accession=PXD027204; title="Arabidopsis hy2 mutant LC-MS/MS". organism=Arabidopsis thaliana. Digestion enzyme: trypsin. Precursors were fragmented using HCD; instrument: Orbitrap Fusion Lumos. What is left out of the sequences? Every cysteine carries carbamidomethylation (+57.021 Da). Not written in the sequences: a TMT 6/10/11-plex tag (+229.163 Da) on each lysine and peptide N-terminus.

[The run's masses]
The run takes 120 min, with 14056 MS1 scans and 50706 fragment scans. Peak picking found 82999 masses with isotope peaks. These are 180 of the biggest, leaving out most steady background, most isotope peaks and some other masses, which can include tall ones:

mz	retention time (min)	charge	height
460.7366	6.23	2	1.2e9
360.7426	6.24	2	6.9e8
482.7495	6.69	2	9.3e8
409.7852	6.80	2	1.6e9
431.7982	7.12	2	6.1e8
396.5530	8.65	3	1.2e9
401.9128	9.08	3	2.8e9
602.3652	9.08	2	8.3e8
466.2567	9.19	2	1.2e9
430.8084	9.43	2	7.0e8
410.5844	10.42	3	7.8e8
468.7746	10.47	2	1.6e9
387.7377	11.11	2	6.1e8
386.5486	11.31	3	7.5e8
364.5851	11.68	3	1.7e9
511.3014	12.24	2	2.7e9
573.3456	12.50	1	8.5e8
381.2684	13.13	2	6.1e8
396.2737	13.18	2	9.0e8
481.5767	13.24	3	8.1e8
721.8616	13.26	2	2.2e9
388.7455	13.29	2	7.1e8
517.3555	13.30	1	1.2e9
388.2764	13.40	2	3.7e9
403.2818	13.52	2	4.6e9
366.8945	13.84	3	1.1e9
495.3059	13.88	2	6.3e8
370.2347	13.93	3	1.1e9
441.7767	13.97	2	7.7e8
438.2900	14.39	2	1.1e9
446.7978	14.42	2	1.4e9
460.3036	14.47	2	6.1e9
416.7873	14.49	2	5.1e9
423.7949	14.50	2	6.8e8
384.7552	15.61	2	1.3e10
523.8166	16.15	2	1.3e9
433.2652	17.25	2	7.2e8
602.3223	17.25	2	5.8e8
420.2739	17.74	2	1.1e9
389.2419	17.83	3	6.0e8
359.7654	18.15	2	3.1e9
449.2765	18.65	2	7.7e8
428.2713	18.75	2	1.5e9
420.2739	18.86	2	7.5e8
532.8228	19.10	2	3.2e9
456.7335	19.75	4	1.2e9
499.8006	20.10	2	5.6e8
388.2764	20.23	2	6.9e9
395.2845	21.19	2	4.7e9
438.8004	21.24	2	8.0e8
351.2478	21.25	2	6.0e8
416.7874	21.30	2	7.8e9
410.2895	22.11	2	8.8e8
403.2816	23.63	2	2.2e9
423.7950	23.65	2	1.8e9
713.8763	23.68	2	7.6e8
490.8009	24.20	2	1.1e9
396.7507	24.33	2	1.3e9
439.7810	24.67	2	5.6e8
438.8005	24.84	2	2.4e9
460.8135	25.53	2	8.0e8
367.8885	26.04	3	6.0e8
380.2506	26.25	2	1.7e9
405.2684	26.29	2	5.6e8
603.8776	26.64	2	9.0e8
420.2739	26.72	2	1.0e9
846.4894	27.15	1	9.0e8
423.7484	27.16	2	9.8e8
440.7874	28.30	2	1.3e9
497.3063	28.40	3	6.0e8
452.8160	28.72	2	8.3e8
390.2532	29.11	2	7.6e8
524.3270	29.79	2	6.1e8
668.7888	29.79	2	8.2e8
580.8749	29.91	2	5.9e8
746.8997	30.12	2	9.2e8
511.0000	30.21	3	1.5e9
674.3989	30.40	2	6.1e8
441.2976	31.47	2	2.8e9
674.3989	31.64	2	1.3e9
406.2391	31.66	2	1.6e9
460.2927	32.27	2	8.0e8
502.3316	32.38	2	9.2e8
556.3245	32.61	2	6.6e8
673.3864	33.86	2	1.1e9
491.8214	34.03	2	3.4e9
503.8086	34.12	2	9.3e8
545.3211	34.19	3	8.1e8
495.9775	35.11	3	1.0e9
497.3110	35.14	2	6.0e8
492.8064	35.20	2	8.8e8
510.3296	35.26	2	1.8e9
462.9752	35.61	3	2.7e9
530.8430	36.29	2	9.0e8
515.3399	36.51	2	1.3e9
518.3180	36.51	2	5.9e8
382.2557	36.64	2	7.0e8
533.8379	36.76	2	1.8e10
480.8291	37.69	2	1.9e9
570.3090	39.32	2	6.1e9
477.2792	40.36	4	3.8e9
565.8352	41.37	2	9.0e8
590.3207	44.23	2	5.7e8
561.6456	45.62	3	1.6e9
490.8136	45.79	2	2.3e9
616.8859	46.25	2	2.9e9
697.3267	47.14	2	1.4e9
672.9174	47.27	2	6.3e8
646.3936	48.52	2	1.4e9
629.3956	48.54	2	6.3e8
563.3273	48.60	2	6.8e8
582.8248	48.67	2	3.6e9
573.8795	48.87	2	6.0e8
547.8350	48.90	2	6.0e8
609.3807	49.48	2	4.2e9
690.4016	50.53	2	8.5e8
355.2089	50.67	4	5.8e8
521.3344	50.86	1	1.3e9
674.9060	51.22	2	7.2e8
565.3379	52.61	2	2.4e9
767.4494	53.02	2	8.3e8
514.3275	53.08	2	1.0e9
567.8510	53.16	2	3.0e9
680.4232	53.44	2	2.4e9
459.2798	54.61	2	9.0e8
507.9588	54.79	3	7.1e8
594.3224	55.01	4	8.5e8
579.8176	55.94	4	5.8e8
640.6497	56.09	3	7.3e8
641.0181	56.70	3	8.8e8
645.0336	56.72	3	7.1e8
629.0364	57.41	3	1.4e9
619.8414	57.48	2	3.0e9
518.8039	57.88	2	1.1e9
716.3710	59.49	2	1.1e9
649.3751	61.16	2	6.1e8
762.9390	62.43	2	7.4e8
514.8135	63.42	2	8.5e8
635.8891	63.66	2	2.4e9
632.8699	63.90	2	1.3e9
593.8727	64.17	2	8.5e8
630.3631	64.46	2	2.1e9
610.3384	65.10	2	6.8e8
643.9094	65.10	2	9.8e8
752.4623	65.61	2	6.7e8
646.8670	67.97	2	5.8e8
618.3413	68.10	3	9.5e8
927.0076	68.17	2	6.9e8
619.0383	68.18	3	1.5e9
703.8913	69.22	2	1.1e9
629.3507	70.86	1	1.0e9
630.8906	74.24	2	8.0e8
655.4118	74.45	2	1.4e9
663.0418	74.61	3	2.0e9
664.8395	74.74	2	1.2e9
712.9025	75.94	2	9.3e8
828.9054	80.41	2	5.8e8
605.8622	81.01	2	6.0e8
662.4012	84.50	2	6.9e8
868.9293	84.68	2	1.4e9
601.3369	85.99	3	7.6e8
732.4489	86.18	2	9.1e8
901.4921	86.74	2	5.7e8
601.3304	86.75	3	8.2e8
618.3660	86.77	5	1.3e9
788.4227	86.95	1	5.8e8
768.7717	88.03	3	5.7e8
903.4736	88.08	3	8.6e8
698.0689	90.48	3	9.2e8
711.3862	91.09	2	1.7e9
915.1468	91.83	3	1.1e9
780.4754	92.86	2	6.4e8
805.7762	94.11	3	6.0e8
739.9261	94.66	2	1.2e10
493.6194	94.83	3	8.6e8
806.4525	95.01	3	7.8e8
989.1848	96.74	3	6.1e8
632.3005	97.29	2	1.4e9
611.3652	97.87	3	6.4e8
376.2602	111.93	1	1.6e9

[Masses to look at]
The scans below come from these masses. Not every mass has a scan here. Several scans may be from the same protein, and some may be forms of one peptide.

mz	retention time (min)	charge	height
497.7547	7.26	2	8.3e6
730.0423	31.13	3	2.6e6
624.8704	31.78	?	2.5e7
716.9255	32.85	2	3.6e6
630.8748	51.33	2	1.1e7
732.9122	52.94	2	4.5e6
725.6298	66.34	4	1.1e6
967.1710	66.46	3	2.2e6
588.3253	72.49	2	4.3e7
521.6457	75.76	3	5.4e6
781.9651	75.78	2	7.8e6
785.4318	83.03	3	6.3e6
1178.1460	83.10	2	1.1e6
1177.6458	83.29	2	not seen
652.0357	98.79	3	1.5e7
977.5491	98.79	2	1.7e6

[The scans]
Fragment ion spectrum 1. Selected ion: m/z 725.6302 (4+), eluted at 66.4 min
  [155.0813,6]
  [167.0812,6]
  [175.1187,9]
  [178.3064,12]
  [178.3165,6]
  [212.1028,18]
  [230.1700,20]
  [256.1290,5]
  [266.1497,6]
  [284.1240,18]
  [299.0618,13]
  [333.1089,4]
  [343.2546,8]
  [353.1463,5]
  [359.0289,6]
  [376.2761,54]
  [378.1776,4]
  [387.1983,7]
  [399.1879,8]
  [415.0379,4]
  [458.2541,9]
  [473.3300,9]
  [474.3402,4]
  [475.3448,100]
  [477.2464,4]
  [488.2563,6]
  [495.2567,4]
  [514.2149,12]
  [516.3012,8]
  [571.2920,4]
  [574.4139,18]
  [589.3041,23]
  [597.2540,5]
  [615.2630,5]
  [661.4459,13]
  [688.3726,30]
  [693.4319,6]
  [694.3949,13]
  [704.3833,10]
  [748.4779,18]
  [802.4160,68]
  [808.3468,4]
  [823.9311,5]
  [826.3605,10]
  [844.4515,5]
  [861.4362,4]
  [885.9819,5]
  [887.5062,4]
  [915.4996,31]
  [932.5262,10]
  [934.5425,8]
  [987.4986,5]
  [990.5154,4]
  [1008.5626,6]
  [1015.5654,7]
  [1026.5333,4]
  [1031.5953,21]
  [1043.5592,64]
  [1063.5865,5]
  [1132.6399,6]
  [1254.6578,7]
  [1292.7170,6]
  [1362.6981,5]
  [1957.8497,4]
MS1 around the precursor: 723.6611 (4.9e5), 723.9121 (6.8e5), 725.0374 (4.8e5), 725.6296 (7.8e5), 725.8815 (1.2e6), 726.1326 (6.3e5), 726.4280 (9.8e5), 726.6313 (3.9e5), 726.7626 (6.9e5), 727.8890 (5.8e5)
What each peak is: y1 376.2761 | y2 475.3448 | y3 574.4139 | y4 661.4459 | y5 748.4779 | y7 934.5425 | y8 1031.5953 | y8++ 516.3012 | y9 1132.6399 | y11 1362.6981 | b2 488.2563 | b3 589.3041 | b4 688.3726 | b5 802.4160 | b6 915.4996 | b7 1043.5592 | b9 1254.6578 | b3-H2O 571.2920 | b7-NH3 1026.5333 | a6 887.5062 | a7 1015.5654 | int(PG) 155.0813 | int(PN) 212.1028 | int(TPG) 256.1290 | int(PGE) 284.1240 | int(PSVD) 399.1879 | int(PNPSV) 495.2567 | int(PSVDD) 514.2149 | int(PSVDDT) 615.2630 | whole tag 230.1700
Assignment: EETVNLQPNPSVDDTPGESSVVK (99%)
Source protein: Protein SWOLLEN 1 (SWO1, F4JP43)

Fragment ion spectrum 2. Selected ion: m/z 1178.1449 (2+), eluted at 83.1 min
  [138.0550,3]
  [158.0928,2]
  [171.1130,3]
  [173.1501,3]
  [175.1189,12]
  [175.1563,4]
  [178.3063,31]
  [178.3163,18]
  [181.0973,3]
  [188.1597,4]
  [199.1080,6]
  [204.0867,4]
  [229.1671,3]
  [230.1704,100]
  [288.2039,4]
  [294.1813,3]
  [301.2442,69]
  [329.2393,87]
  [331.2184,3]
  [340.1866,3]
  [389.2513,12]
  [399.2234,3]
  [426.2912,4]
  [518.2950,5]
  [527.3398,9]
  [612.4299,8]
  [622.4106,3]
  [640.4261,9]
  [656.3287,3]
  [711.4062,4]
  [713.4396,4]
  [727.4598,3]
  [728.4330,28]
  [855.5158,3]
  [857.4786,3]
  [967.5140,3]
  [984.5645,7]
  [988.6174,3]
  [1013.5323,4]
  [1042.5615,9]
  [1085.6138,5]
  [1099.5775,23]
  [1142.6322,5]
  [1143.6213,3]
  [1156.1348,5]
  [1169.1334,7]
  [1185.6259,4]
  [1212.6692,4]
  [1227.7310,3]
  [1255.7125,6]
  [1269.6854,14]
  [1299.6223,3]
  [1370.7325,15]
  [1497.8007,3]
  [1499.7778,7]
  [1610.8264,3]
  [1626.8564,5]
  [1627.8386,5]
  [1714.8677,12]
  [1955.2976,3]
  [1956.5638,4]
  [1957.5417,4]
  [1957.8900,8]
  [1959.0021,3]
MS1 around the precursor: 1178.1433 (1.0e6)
What each peak is: y1 175.1189 | y2 288.2039 | y3 389.2513 | y4 518.2950 | y6 728.4330 | y7 857.4786 | y9 1042.5615 | y10 1099.5775 | y11 1212.6692 | y12 1269.6854 | y13 1370.7325 | y14 1499.7778 | y15 1627.8386 | y16 1714.8677 | y19++ 1013.5323 | b1 329.2393 | b2 426.2912 | b3 527.3398 | b4 640.4261 | b5 727.4598 | b6 855.5158 | b7 984.5645 | b8 1085.6138 | b9 1142.6322 | b10 1255.7125 | b13 1497.8007 | b14 1626.8564 | y1-NH3 158.0928 | y6-NH3 711.4062 | y15-NH3 1610.8264 | b4-H2O 622.4106 | a1 301.2442 | a4 612.4299 | p-NH3++ 1169.1334 | int(GI) 171.1130 | int(PT-H2O) 181.0973 | int(PT) 199.1080 | int(EPI) 340.1866 | int(PTIS) 399.2234 | int(PTISQE) 656.3287 | whole tag 230.1704
Assignment: VPTISQETGIGGQEPIETLR at M+1 (99%)
Source protein: F17F8.22 (At1g30910, Q9FYH8)

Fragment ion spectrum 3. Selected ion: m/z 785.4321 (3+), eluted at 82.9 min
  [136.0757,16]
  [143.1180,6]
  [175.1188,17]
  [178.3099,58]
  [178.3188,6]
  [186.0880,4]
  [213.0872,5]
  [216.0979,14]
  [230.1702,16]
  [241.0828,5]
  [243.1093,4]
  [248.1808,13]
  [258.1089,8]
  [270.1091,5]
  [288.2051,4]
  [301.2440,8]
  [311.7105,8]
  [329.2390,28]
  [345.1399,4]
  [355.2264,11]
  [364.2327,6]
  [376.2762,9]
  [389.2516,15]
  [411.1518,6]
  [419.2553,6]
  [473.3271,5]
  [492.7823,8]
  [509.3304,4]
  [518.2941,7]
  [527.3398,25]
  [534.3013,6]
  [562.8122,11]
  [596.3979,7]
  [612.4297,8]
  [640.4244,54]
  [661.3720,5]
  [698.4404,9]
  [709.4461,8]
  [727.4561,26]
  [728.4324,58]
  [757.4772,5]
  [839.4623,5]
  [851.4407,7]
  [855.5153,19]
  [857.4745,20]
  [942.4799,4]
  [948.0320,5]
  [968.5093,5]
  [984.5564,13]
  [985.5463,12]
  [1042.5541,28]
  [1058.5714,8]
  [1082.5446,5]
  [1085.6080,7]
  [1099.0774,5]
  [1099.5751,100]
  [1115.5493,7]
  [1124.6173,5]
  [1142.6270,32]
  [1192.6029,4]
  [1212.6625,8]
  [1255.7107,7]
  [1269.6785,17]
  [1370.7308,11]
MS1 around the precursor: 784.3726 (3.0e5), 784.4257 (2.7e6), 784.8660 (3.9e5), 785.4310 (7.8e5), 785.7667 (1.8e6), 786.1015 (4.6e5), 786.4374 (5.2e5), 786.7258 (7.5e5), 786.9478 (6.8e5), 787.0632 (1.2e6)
What each peak is: y1 175.1188 | y2 288.2051 | y3 389.2516 | y4 518.2941 | y6 728.4324 | y7 857.4745 | y9 1042.5541 | y10 1099.5751 | y11 1212.6625 | y12 1269.6785 | y13 1370.7308 | b1 329.2390 | b3 527.3398 | b4 640.4244 | b5 727.4561 | b6 855.5153 | b7 984.5564 | b8 1085.6080 | b9 1142.6270 | b10 1255.7107 | y7-H2O 839.4623 | y8-NH3 968.5093 | y10-NH3 1082.5446 | b3-H2O 509.3304 | b5-H2O 709.4461 | b9-H2O 1124.6173 | a1 301.2440 | a4 612.4297 | int(GQ) 186.0880 | int(SQ) 216.0979 | int(GGQ) 243.1093 | int(QE) 258.1089 | int(SQE) 345.1399 | whole tag 230.1702
Assignment: VPTISQETGIGGQEPIETLR (99%)
Source protein: F17F8.22 (At1g30910, Q9FYH8)

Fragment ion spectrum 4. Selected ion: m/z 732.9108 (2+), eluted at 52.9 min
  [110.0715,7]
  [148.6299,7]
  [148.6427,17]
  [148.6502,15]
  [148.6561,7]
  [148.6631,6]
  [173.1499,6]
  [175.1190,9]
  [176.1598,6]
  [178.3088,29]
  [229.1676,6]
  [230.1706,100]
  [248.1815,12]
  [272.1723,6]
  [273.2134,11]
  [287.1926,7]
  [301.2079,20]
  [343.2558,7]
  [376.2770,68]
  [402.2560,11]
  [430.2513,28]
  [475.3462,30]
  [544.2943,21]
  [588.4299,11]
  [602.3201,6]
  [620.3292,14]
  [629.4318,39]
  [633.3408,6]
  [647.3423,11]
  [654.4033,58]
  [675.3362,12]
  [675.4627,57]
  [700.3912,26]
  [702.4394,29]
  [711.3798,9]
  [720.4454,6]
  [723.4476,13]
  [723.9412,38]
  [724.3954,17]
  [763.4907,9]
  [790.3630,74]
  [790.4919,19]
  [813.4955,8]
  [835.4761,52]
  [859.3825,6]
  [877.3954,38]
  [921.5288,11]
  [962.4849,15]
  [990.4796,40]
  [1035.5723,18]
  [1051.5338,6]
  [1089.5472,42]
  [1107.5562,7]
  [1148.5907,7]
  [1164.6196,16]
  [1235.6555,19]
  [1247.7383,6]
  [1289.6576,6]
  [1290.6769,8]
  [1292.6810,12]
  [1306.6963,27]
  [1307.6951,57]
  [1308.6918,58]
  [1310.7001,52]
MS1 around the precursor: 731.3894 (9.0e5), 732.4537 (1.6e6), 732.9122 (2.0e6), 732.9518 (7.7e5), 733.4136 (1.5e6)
What each peak is: y1 376.2770 | y2 475.3462 | y3 588.4299 | y4 675.4627 | y5 790.4919 | y6 921.5288 | y7 1035.5723 | y8 1164.6196 | b1 301.2079 | b2 430.2513 | b3 544.2943 | b4 675.3362 | b5 790.3630 | b6 877.3954 | b7 990.4796 | b8 1089.5472 | b6-H2O 859.3825 | a1 273.2134 | a2 402.2560 | a4 647.3423 | a7 962.4849 | p-NH3++ 724.3954 | whole tag 230.1706
Assignment: AENMDSIVK (99%)
Source protein: Protein SWOLLEN 1 (SWO1, F4JP43)

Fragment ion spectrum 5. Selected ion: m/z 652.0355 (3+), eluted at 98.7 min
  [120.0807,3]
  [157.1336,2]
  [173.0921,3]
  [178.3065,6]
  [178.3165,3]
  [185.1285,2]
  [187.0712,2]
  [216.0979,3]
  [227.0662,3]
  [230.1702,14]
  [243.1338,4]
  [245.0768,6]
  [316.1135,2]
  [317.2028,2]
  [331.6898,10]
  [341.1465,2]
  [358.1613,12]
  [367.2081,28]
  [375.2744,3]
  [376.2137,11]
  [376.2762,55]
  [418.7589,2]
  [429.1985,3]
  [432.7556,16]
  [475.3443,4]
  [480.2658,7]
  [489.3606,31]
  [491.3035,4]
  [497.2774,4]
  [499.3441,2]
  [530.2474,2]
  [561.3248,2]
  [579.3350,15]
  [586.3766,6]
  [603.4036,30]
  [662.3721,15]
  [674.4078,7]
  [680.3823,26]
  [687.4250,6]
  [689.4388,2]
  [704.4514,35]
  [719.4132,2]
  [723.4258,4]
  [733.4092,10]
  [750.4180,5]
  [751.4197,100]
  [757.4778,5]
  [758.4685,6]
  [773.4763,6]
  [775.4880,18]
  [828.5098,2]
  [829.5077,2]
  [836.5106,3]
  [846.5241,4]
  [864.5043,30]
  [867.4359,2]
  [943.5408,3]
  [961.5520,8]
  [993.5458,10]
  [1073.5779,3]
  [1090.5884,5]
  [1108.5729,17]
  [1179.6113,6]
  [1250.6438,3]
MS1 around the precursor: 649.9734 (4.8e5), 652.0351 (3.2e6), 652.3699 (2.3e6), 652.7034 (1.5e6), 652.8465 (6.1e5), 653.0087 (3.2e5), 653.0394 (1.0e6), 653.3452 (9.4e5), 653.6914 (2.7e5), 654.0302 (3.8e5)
What each peak is: y1 376.2762 | y2 489.3606 | y3 603.4036 | y4 704.4514 | y5 775.4880 | y6 846.5241 | y7 961.5520 | y8 1090.5884 | b1 317.2028 | b2 480.2658 | b3 579.3350 | b4 680.3823 | b5 751.4197 | b6 864.5043 | b7 993.5458 | b8 1108.5729 | b9 1179.6113 | b10 1250.6438 | y3-NH3 586.3766 | y4-NH3 687.4250 | y5-H2O 757.4778 | y5-NH3 758.4685 | y6-H2O 828.5098 | y7-H2O 943.5408 | y8-NH3 1073.5779 | b3-H2O 561.3248 | b4-H2O 662.3721 | b5-H2O 733.4092 | a5 723.4258 | a6 836.5106 | int(AI-CO) 157.1336 | int(TA) 173.0921 | int(AI) 185.1285 | int(DA) 187.0712 | int(TN) 216.0979 | int(ED-H2O) 227.0662 | int(IE) 243.1338 | int(ED) 245.0768 | int(EDA) 316.1135 | int(IED) 358.1613 | int(AIED) 429.1985 | whole tag 230.1702 | y6-H2O M+1 829.5077
Assignment: SYVTAIEDAATNLK (99%)
Source protein: Protein SWOLLEN 1 (SWO1, F4JP43)

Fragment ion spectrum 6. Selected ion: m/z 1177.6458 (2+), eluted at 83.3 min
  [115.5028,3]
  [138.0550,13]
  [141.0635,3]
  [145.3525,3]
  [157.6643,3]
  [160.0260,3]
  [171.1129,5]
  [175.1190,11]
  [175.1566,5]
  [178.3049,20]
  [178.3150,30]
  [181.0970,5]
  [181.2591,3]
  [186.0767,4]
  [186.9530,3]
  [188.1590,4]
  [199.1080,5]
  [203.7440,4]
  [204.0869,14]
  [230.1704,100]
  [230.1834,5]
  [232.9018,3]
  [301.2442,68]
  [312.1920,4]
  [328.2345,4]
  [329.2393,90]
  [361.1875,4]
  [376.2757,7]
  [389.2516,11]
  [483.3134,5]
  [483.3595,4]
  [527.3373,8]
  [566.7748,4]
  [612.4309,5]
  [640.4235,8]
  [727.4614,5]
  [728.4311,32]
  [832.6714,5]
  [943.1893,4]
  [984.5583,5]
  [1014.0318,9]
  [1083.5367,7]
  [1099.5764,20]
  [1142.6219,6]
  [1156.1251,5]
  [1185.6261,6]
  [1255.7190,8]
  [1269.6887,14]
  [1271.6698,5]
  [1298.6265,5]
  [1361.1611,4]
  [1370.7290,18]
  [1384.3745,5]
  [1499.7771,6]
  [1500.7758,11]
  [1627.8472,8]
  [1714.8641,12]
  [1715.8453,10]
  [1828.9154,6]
The same neutral mass as scan 3, at another charge and at about the same time. The peaks in common include that scan's b9, b10, y1, y3, y6, y10, y12 and y13.
What each peak is: y1 175.1190 | y3 389.2516 | y6 728.4311 | y10 1099.5764 | y12 1269.6887 | y13 1370.7290 | y14 1499.7771 | y15 1627.8472 | y16 1714.8641 | b1 329.2393 | b3 527.3373 | b4 640.4235 | b5 727.4614 | b7 984.5583 | b9 1142.6219 | b10 1255.7190 | a1 301.2442 | a4 612.4309 | int(GI) 171.1129 | int(PT-H2O) 181.0970 | int(PT) 199.1080 | int(PTI) 312.1920 | whole tag 230.1704 | y14 M+1 1500.7758
Assignment: VPTISQETGIGGQEPIETLR (99%)
Source protein: F17F8.22 (At1g30910, Q9FYH8)

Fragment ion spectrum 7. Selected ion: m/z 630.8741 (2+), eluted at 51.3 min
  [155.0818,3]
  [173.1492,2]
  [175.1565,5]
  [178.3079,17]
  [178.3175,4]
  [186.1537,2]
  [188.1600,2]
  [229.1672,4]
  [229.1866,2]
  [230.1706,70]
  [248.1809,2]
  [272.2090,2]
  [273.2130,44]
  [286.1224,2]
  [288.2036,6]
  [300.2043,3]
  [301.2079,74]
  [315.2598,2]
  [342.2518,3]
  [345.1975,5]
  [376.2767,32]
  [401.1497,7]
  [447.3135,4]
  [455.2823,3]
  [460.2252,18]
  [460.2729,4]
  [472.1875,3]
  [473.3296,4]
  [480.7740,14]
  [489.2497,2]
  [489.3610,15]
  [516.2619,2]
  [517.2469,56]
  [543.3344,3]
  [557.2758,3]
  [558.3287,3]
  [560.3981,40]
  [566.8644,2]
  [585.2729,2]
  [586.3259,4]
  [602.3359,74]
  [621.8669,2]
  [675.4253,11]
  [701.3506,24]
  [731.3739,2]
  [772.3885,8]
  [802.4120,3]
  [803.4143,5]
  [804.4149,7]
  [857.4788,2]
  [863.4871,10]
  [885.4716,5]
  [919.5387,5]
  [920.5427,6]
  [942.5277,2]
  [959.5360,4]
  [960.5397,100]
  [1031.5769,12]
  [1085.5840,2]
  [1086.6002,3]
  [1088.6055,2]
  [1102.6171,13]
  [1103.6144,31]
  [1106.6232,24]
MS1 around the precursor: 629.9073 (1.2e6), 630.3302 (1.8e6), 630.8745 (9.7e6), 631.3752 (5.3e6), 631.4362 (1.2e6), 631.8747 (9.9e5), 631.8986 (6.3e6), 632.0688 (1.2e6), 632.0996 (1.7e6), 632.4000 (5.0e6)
What each peak is: y1 376.2767 | y2 489.3610 | y3 560.3981 | y4 675.4253 | y6 863.4871 | y7 960.5397 | y7++ 480.7740 | b1 301.2079 | b3 455.2823 | b4 586.3259 | b5 701.3506 | b6 772.3885 | b7 885.4716 | y7-H2O 942.5277 | a1 273.2130 | a4 558.3287 | a7 857.4788 | p-H2O++ 621.8669 | int(PG) 155.0818 | int(PGM) 286.1224 | int(PGMD) 401.1497 | int(PGMDA) 472.1875 | int(PGMDAL) 585.2729 | whole tag 230.1706
Assignment: APGMDALK (99%)
Source protein: F17F8.22 (At1g30910, Q9FYH8)

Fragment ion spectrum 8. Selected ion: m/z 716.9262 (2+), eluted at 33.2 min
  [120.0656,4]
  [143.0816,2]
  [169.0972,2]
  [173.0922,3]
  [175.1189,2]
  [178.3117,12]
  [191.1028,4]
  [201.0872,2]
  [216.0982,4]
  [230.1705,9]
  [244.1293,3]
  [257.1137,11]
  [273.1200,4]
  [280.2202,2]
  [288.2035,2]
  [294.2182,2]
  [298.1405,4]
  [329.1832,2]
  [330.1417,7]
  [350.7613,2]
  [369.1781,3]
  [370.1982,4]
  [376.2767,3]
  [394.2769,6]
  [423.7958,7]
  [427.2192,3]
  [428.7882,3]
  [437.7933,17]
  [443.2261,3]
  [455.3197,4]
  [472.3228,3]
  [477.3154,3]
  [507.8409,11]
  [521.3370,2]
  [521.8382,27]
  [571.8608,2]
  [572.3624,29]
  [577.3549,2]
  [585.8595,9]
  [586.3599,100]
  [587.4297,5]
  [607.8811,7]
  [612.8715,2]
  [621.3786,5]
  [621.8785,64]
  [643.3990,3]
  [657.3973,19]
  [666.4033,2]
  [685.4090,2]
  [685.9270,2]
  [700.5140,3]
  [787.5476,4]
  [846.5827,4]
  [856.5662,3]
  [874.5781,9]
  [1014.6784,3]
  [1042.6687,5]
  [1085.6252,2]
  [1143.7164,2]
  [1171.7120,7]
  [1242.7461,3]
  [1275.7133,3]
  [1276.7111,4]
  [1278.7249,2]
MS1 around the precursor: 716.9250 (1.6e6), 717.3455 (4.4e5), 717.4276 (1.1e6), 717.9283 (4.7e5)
What each peak is: y1 120.0656 | y2 191.1028 | b1 587.4297 | b2 700.5140 | b3 787.5476 | b4 874.5781 | b6 1042.6687 | b6++ 521.8382 | b7 1171.7120 | b7++ 586.3599 | b8 1242.7461 | b8++ 621.8785 | b9++ 657.3973 | y2-H2O 173.0922 | y3-H2O 244.1293 | b4-H2O 856.5662 | b5-H2O++ 477.3154 | b7-H2O++ 577.3549 | b8-H2O++ 612.8715 | a4 846.5827 | a6 1014.6784 | a7 1143.7164 | int(AA) 143.0816 | int(PA) 169.0972 | int(AE) 201.0872 | int(PAE) 298.1405 | int(PAEA) 369.1781 | whole tag 230.1705
Assignment: KLSSPAEAAT (98%)
Source protein: F17F8.22 (At1g30910, Q9FYH8)

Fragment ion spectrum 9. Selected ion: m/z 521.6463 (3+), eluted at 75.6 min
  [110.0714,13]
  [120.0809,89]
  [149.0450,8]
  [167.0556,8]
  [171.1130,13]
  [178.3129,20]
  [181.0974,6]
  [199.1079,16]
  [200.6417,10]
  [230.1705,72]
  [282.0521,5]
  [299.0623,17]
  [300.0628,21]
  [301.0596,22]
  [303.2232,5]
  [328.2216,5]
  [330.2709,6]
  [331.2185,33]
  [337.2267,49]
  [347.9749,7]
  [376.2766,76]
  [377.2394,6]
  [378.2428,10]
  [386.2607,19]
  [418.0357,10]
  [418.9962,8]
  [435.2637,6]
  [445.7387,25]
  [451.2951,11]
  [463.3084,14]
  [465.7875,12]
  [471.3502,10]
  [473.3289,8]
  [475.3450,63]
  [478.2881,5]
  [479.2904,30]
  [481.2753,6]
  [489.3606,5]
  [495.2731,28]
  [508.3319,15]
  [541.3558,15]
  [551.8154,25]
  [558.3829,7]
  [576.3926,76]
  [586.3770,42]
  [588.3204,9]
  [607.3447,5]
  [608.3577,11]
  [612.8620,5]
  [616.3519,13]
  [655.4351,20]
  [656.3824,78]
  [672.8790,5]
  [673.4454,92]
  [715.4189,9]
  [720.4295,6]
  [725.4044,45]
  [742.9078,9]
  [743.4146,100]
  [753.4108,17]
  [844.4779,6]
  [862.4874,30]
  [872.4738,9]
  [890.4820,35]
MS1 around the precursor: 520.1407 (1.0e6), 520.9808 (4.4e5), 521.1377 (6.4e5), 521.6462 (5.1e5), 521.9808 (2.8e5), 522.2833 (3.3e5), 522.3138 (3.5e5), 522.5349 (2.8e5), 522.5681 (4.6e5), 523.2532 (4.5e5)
What each peak is: y1 376.2766 | y2 475.3450 | y3 576.3926 | y4 673.4454 | y4++ 337.2267 | b1 331.2185 | b3 541.3558 | b4 656.3824 | b5 743.4146 | b6 890.4820 | y3-H2O 558.3829 | y4-H2O 655.4351 | y4-H2O++ 328.2216 | b5-H2O 725.4044 | b6-H2O 872.4738 | a1 303.2232 | a5 715.4189 | a6 862.4874 | int(PT-CO) 171.1130 | int(PT-H2O) 181.0974 | int(PT) 199.1079 | imm. F 120.0809 | whole tag 230.1705
Assignment: TPLDSFPTVK (99%)
Source protein: Protein SWOLLEN 1 (SWO1, F4JP43)

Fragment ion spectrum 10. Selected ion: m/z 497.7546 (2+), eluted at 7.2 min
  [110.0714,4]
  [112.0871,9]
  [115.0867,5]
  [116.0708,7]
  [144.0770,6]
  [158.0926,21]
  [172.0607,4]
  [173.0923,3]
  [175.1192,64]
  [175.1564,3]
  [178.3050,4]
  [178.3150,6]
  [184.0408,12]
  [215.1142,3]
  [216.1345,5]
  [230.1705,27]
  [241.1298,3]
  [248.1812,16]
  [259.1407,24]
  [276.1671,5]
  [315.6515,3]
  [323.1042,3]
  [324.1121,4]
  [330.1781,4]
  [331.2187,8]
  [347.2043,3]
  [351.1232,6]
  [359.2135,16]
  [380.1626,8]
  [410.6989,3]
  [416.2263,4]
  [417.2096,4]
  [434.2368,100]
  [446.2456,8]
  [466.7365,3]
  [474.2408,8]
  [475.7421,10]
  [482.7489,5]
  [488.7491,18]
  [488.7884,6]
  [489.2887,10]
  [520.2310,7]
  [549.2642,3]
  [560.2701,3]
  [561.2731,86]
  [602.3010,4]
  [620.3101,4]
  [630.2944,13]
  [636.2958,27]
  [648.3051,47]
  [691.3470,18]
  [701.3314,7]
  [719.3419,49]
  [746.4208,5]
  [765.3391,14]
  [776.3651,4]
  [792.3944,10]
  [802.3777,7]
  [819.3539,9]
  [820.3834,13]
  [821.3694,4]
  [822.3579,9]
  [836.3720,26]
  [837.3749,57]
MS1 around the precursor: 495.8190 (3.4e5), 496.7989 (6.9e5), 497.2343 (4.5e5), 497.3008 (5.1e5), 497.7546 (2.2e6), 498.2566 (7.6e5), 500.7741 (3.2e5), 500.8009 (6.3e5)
What each peak is: y1 175.1192 | y2 276.1671 | y3 347.2043 | y4 434.2368 | y5 549.2642 | y6 636.2958 | b1 359.2135 | b2 446.2456 | b3 561.2731 | b4 648.3051 | b5 719.3419 | b6 820.3834 | y1-NH3 158.0926 | y2-NH3 259.1407 | y3-NH3 330.1781 | y4-H2O 416.2263 | y4-NH3 417.2096 | b4-H2O 630.2944 | b5-H2O 701.3314 | b6-H2O 802.3777 | a1 331.2187 | a4 620.3101 | a5 691.3470 | a6 792.3944 | p-H2O++ 488.7491 | int(AT) 173.0923 | imm. R-NH3 112.0871 | whole tag 230.1705
Assignment: ESDSATR (99%)
Source protein: F3F9.20 (Q9M9E6)

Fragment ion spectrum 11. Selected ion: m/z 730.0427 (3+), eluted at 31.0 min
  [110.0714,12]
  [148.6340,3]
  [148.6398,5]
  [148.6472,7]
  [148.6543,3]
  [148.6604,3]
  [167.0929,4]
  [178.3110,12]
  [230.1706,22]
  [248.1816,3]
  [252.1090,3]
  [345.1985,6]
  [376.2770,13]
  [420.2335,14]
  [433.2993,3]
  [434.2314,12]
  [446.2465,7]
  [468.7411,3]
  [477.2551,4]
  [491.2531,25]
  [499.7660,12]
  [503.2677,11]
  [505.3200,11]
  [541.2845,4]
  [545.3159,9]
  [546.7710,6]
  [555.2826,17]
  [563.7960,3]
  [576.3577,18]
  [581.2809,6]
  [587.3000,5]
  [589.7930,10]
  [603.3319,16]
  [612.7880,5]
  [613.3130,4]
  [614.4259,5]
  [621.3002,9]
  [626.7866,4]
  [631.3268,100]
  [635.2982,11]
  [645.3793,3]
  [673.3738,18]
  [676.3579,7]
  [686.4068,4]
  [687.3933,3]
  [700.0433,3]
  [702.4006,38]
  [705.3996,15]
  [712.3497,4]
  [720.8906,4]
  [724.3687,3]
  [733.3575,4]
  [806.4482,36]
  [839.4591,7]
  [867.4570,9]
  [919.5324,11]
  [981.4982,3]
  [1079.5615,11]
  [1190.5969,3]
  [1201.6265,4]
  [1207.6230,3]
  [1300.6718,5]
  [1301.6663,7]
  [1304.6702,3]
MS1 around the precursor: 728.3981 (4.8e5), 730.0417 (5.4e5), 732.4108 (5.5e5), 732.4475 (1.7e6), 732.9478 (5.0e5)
What each peak is: y1 376.2770 | y2 505.3200 | y3 576.3577 | y4 705.3996 | y5 806.4482 | y6 919.5324 | y7 1079.5615 | y8 1207.6230 | b1 345.1985 | b2 446.2465 | b3 545.3159 | b4 673.3738 | b6 867.4570 | b6++ 434.2314 | b7 981.4982 | b7++ 491.2531 | b8++ 555.2826 | b9++ 635.2982 | y4-H2O 687.3933 | y8-NH3 1190.5969 | b8-NH3++ 546.7710 | b9-NH3++ 626.7866 | b11-H2O++ 733.3575 | a4 645.3793 | a6 839.4591 | p-NH3+++ 724.3687 | int(HN) 252.1090 | imm. H 110.0714 | whole tag 230.1706
Assignment: DTVQGHNQCITEAEK (99%)
Source protein: U1-type domain-containing protein (Q8LFS1)

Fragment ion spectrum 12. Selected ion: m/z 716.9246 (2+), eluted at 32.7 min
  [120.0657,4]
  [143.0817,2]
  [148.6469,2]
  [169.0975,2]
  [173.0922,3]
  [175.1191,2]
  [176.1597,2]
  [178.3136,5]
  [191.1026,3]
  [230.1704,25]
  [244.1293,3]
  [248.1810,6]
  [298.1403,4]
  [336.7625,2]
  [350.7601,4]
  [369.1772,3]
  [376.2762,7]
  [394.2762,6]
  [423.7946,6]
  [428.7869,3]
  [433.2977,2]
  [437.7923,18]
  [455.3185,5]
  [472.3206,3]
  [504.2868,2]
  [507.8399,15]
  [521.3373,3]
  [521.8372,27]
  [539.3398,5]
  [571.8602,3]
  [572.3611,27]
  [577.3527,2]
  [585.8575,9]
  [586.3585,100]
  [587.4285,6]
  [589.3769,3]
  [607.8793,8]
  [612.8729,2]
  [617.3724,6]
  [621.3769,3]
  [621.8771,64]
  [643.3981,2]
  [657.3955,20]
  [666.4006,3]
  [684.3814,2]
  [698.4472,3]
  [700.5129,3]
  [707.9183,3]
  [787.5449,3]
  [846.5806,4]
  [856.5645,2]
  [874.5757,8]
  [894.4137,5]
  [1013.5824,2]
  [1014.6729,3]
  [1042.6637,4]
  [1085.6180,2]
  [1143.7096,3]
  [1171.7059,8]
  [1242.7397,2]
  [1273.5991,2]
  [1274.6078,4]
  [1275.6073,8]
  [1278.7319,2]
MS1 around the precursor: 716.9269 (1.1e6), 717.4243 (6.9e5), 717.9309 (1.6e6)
The same precursor as scan 8. Shared peaks include that scan's b6++, b7, b7++, b8, b8++, b9++, y1 and y2.
What each peak is: y1 120.0657 | y2 191.1026 | b1 587.4285 | b2 700.5129 | b3 787.5449 | b4 874.5757 | b6 1042.6637 | b6++ 521.8372 | b7 1171.7059 | b7++ 586.3585 | b8 1242.7397 | b8++ 621.8771 | b9++ 657.3955 | y2-H2O 173.0922 | y3-H2O 244.1293 | b4-H2O 856.5645 | b7-H2O++ 577.3527 | b8-H2O++ 612.8729 | a4 846.5806 | a6 1014.6729 | a7 1143.7096 | p-H2O++ 707.9183 | int(AA) 143.0817 | int(PA) 169.0975 | int(PAE) 298.1403 | int(PAEA) 369.1772 | whole tag 230.1704
Assignment: KLSSPAEAAT (98%)
Source protein: F17F8.22 (At1g30910, Q9FYH8)

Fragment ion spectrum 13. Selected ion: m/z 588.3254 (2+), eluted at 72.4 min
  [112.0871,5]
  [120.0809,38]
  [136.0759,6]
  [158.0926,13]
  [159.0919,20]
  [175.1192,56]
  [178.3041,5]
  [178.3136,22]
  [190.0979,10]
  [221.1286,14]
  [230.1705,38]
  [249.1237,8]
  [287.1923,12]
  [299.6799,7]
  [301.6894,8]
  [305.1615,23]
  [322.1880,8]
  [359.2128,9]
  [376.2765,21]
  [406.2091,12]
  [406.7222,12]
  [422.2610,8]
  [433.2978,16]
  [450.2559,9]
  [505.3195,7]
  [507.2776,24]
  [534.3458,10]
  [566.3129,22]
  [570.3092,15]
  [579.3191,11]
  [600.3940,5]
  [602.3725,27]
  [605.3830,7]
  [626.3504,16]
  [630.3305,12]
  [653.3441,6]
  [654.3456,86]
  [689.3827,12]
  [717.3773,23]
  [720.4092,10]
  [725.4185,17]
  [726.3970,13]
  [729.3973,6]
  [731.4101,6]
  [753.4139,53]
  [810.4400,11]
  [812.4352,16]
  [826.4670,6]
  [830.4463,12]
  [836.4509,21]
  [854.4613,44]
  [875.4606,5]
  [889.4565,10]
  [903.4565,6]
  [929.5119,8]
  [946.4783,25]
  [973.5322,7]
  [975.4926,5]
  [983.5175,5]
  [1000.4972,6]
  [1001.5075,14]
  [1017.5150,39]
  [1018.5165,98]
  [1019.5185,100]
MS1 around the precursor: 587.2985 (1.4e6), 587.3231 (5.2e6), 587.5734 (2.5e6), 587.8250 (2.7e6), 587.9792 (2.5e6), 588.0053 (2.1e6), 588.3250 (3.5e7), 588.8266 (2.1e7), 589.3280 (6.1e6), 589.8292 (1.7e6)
What each peak is: y1 175.1192 | y2 322.1880 | y6 726.3970 | y7 889.4565 | b1 287.1923 | b2 450.2559 | b3 507.2776 | b4 654.3456 | b5 753.4139 | b6 854.4613 | y1-NH3 158.0926 | y2-NH3 305.1615 | y3-NH3 406.2091 | b6-H2O 836.4509 | b7-H2O 983.5175 | a2 422.2610 | a4 626.3504 | a5 725.4185 | a6 826.4670 | p-H2O++ 579.3191 | imm. R-NH3 112.0871 | imm. F 120.0809 | imm. Y 136.0759 | whole tag 230.1705
Assignment: GYGFVTFR (99%)
Source protein: F3F9.20 (Q9M9E6)

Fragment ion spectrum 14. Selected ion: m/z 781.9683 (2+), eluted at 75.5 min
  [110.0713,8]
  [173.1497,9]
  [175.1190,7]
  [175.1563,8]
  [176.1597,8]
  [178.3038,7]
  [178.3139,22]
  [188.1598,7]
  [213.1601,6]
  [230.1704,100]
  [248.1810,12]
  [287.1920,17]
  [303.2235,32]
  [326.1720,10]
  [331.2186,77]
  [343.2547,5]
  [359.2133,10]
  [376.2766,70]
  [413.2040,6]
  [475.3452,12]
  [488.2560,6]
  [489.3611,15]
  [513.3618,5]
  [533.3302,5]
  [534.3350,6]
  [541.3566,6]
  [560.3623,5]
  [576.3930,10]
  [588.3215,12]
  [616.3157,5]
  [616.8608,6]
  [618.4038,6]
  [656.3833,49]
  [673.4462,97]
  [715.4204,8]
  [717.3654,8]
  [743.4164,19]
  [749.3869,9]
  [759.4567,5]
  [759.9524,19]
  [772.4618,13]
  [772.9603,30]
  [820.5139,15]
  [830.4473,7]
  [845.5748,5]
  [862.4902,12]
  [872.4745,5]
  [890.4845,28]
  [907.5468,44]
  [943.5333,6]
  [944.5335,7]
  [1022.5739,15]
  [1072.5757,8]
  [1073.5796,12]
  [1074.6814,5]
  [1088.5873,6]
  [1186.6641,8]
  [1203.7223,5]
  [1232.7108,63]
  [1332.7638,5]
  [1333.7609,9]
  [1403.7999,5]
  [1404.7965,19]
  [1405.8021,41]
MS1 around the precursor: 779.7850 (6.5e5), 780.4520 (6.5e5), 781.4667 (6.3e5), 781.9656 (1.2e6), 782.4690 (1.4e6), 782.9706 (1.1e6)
The same neutral mass as scan 9, at another charge and at about the same time. Shared peaks include that scan's b3, b4, b5, b6, y1, y2, y3 and y4.
What each peak is: y1 376.2766 | y2 475.3452 | y3 576.3930 | y4 673.4462 | y5 820.5139 | y6 907.5468 | y7 1022.5739 | y9 1232.7108 | y9++ 616.8608 | b1 331.2186 | b3 541.3566 | b4 656.3833 | b5 743.4164 | b6 890.4845 | b8 1088.5873 | b6-H2O 872.4745 | a1 303.2235 | a3 513.3618 | a5 715.4204 | a6 862.4902 | p-H2O++ 772.9603 | int(PLD) 326.1720 | int(PLDS) 413.2040 | whole tag 230.1704
Assignment: TPLDSFPTVK (99%)
Source protein: Protein SWOLLEN 1 (SWO1, F4JP43)

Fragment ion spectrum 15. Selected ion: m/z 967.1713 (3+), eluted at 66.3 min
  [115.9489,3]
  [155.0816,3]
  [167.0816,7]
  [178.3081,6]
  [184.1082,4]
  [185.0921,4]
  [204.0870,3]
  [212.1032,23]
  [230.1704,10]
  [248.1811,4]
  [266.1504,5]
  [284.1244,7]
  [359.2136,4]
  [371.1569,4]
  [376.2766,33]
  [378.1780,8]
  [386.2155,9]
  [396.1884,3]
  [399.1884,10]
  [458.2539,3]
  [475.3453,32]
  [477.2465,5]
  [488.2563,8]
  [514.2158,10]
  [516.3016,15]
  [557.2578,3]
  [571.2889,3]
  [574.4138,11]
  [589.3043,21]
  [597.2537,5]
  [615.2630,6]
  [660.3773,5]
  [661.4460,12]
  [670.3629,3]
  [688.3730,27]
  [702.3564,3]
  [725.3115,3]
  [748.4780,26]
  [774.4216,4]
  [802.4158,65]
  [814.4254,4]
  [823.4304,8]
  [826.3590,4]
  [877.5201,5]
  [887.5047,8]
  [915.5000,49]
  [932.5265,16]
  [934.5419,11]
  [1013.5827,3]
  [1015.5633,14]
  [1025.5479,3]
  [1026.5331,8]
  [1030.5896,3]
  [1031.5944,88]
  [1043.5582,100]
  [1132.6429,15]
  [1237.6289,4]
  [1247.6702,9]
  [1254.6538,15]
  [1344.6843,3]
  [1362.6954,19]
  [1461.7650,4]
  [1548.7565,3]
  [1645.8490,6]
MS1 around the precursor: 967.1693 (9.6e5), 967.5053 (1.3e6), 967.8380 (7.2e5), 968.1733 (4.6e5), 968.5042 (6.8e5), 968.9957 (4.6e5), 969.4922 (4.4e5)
The same neutral mass as scan 1, at another charge and at about the same time. Shared peaks include that scan's y3, y4, y5, y7, y8, y8++, y9 and y11.
What each peak is: y1 376.2766 | y2 475.3453 | y3 574.4138 | y4 661.4460 | y5 748.4780 | y6 877.5201 | y7 934.5419 | y8 1031.5944 | y8++ 516.3016 | y9 1132.6429 | y10 1247.6702 | y11 1362.6954 | y12 1461.7650 | y14 1645.8490 | y14++ 823.4304 | b1 359.2136 | b2 488.2563 | b3 589.3043 | b4 688.3730 | b5 802.4158 | b6 915.5000 | b7 1043.5582 | b9 1254.6538 | y8-H2O 1013.5827 | y11-H2O 1344.6843 | y14-H2O++ 814.4254 | b3-H2O 571.2889 | b4-H2O 670.3629 | b7-H2O 1025.5479 | b7-NH3 1026.5331 | b9-NH3 1237.6289 | a4 660.3773 | a5 774.4216 | a6 887.5047 | a7 1015.5633 | int(PG) 155.0816 | int(PS-H2O) 167.0816 | int(PN-CO) 184.1082 | int(PS) 185.0921 | int(PN) 212.1032 | int(PGE) 284.1244 | int(DTPG) 371.1569 | int(PNPS) 396.1884 | int(PSVD) 399.1884 | int(PSVDD) 514.2158 | int(PGESSV) 557.2578 | int(PSVDDT) 615.2630 | whole tag 230.1704
Assignment: EETVNLQPNPSVDDTPGESSVVK (99%)
Source protein: Protein SWOLLEN 1 (SWO1, F4JP43)

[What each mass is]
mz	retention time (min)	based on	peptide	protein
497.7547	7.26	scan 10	ESDSATR	F3F9.20 (Q9M9E6)
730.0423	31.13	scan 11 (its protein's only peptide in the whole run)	DTVQGHNQCITEAEK	U1-type domain-containing protein (Q8LFS1) (rests on one peptide)
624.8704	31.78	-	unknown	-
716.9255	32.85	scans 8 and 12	KLSSPAEAAT	F17F8.22 (Q9FYH8)
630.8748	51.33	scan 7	APGMDALK	F17F8.22 (Q9FYH8)
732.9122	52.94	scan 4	AENMDSIVK	SWO1
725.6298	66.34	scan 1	EETVNLQPNPSVDDTPGESSVVK	SWO1
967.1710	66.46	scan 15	EETVNLQPNPSVDDTPGESSVVK	SWO1
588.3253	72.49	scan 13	GYGFVTFR	F3F9.20 (Q9M9E6)
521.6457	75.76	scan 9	TPLDSFPTVK	SWO1
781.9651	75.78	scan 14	TPLDSFPTVK	SWO1
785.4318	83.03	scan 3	VPTISQETGIGGQEPIETLR	F17F8.22 (Q9FYH8)
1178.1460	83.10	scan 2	VPTISQETGIGGQEPIETLR at M+1	F17F8.22 (Q9FYH8)
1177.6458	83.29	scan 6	VPTISQETGIGGQEPIETLR	F17F8.22 (Q9FYH8)
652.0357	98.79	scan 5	SYVTAIEDAATNLK	SWO1
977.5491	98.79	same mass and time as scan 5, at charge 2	SYVTAIEDAATNLK	SWO1

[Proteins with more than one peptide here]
- Scans 1, 4, 5, 9, 14 and 15: 4 peptides of Protein SWOLLEN 1 (SWO1, F4JP43). These scans cover residues 155-177, 742-765 and 1427-1435 of its 2037 residues.
- Scans 2, 3, 6, 7, 8 and 12: 3 peptides of F17F8.22 (At1g30910, Q9FYH8). These scans cover residues 99-106, 241-260 and 309-318 of its 318 residues.
- Scans 10 and 13: 2 peptides of F3F9.20 (Q9M9E6). These scans cover residues 59-73 of its 302 residues.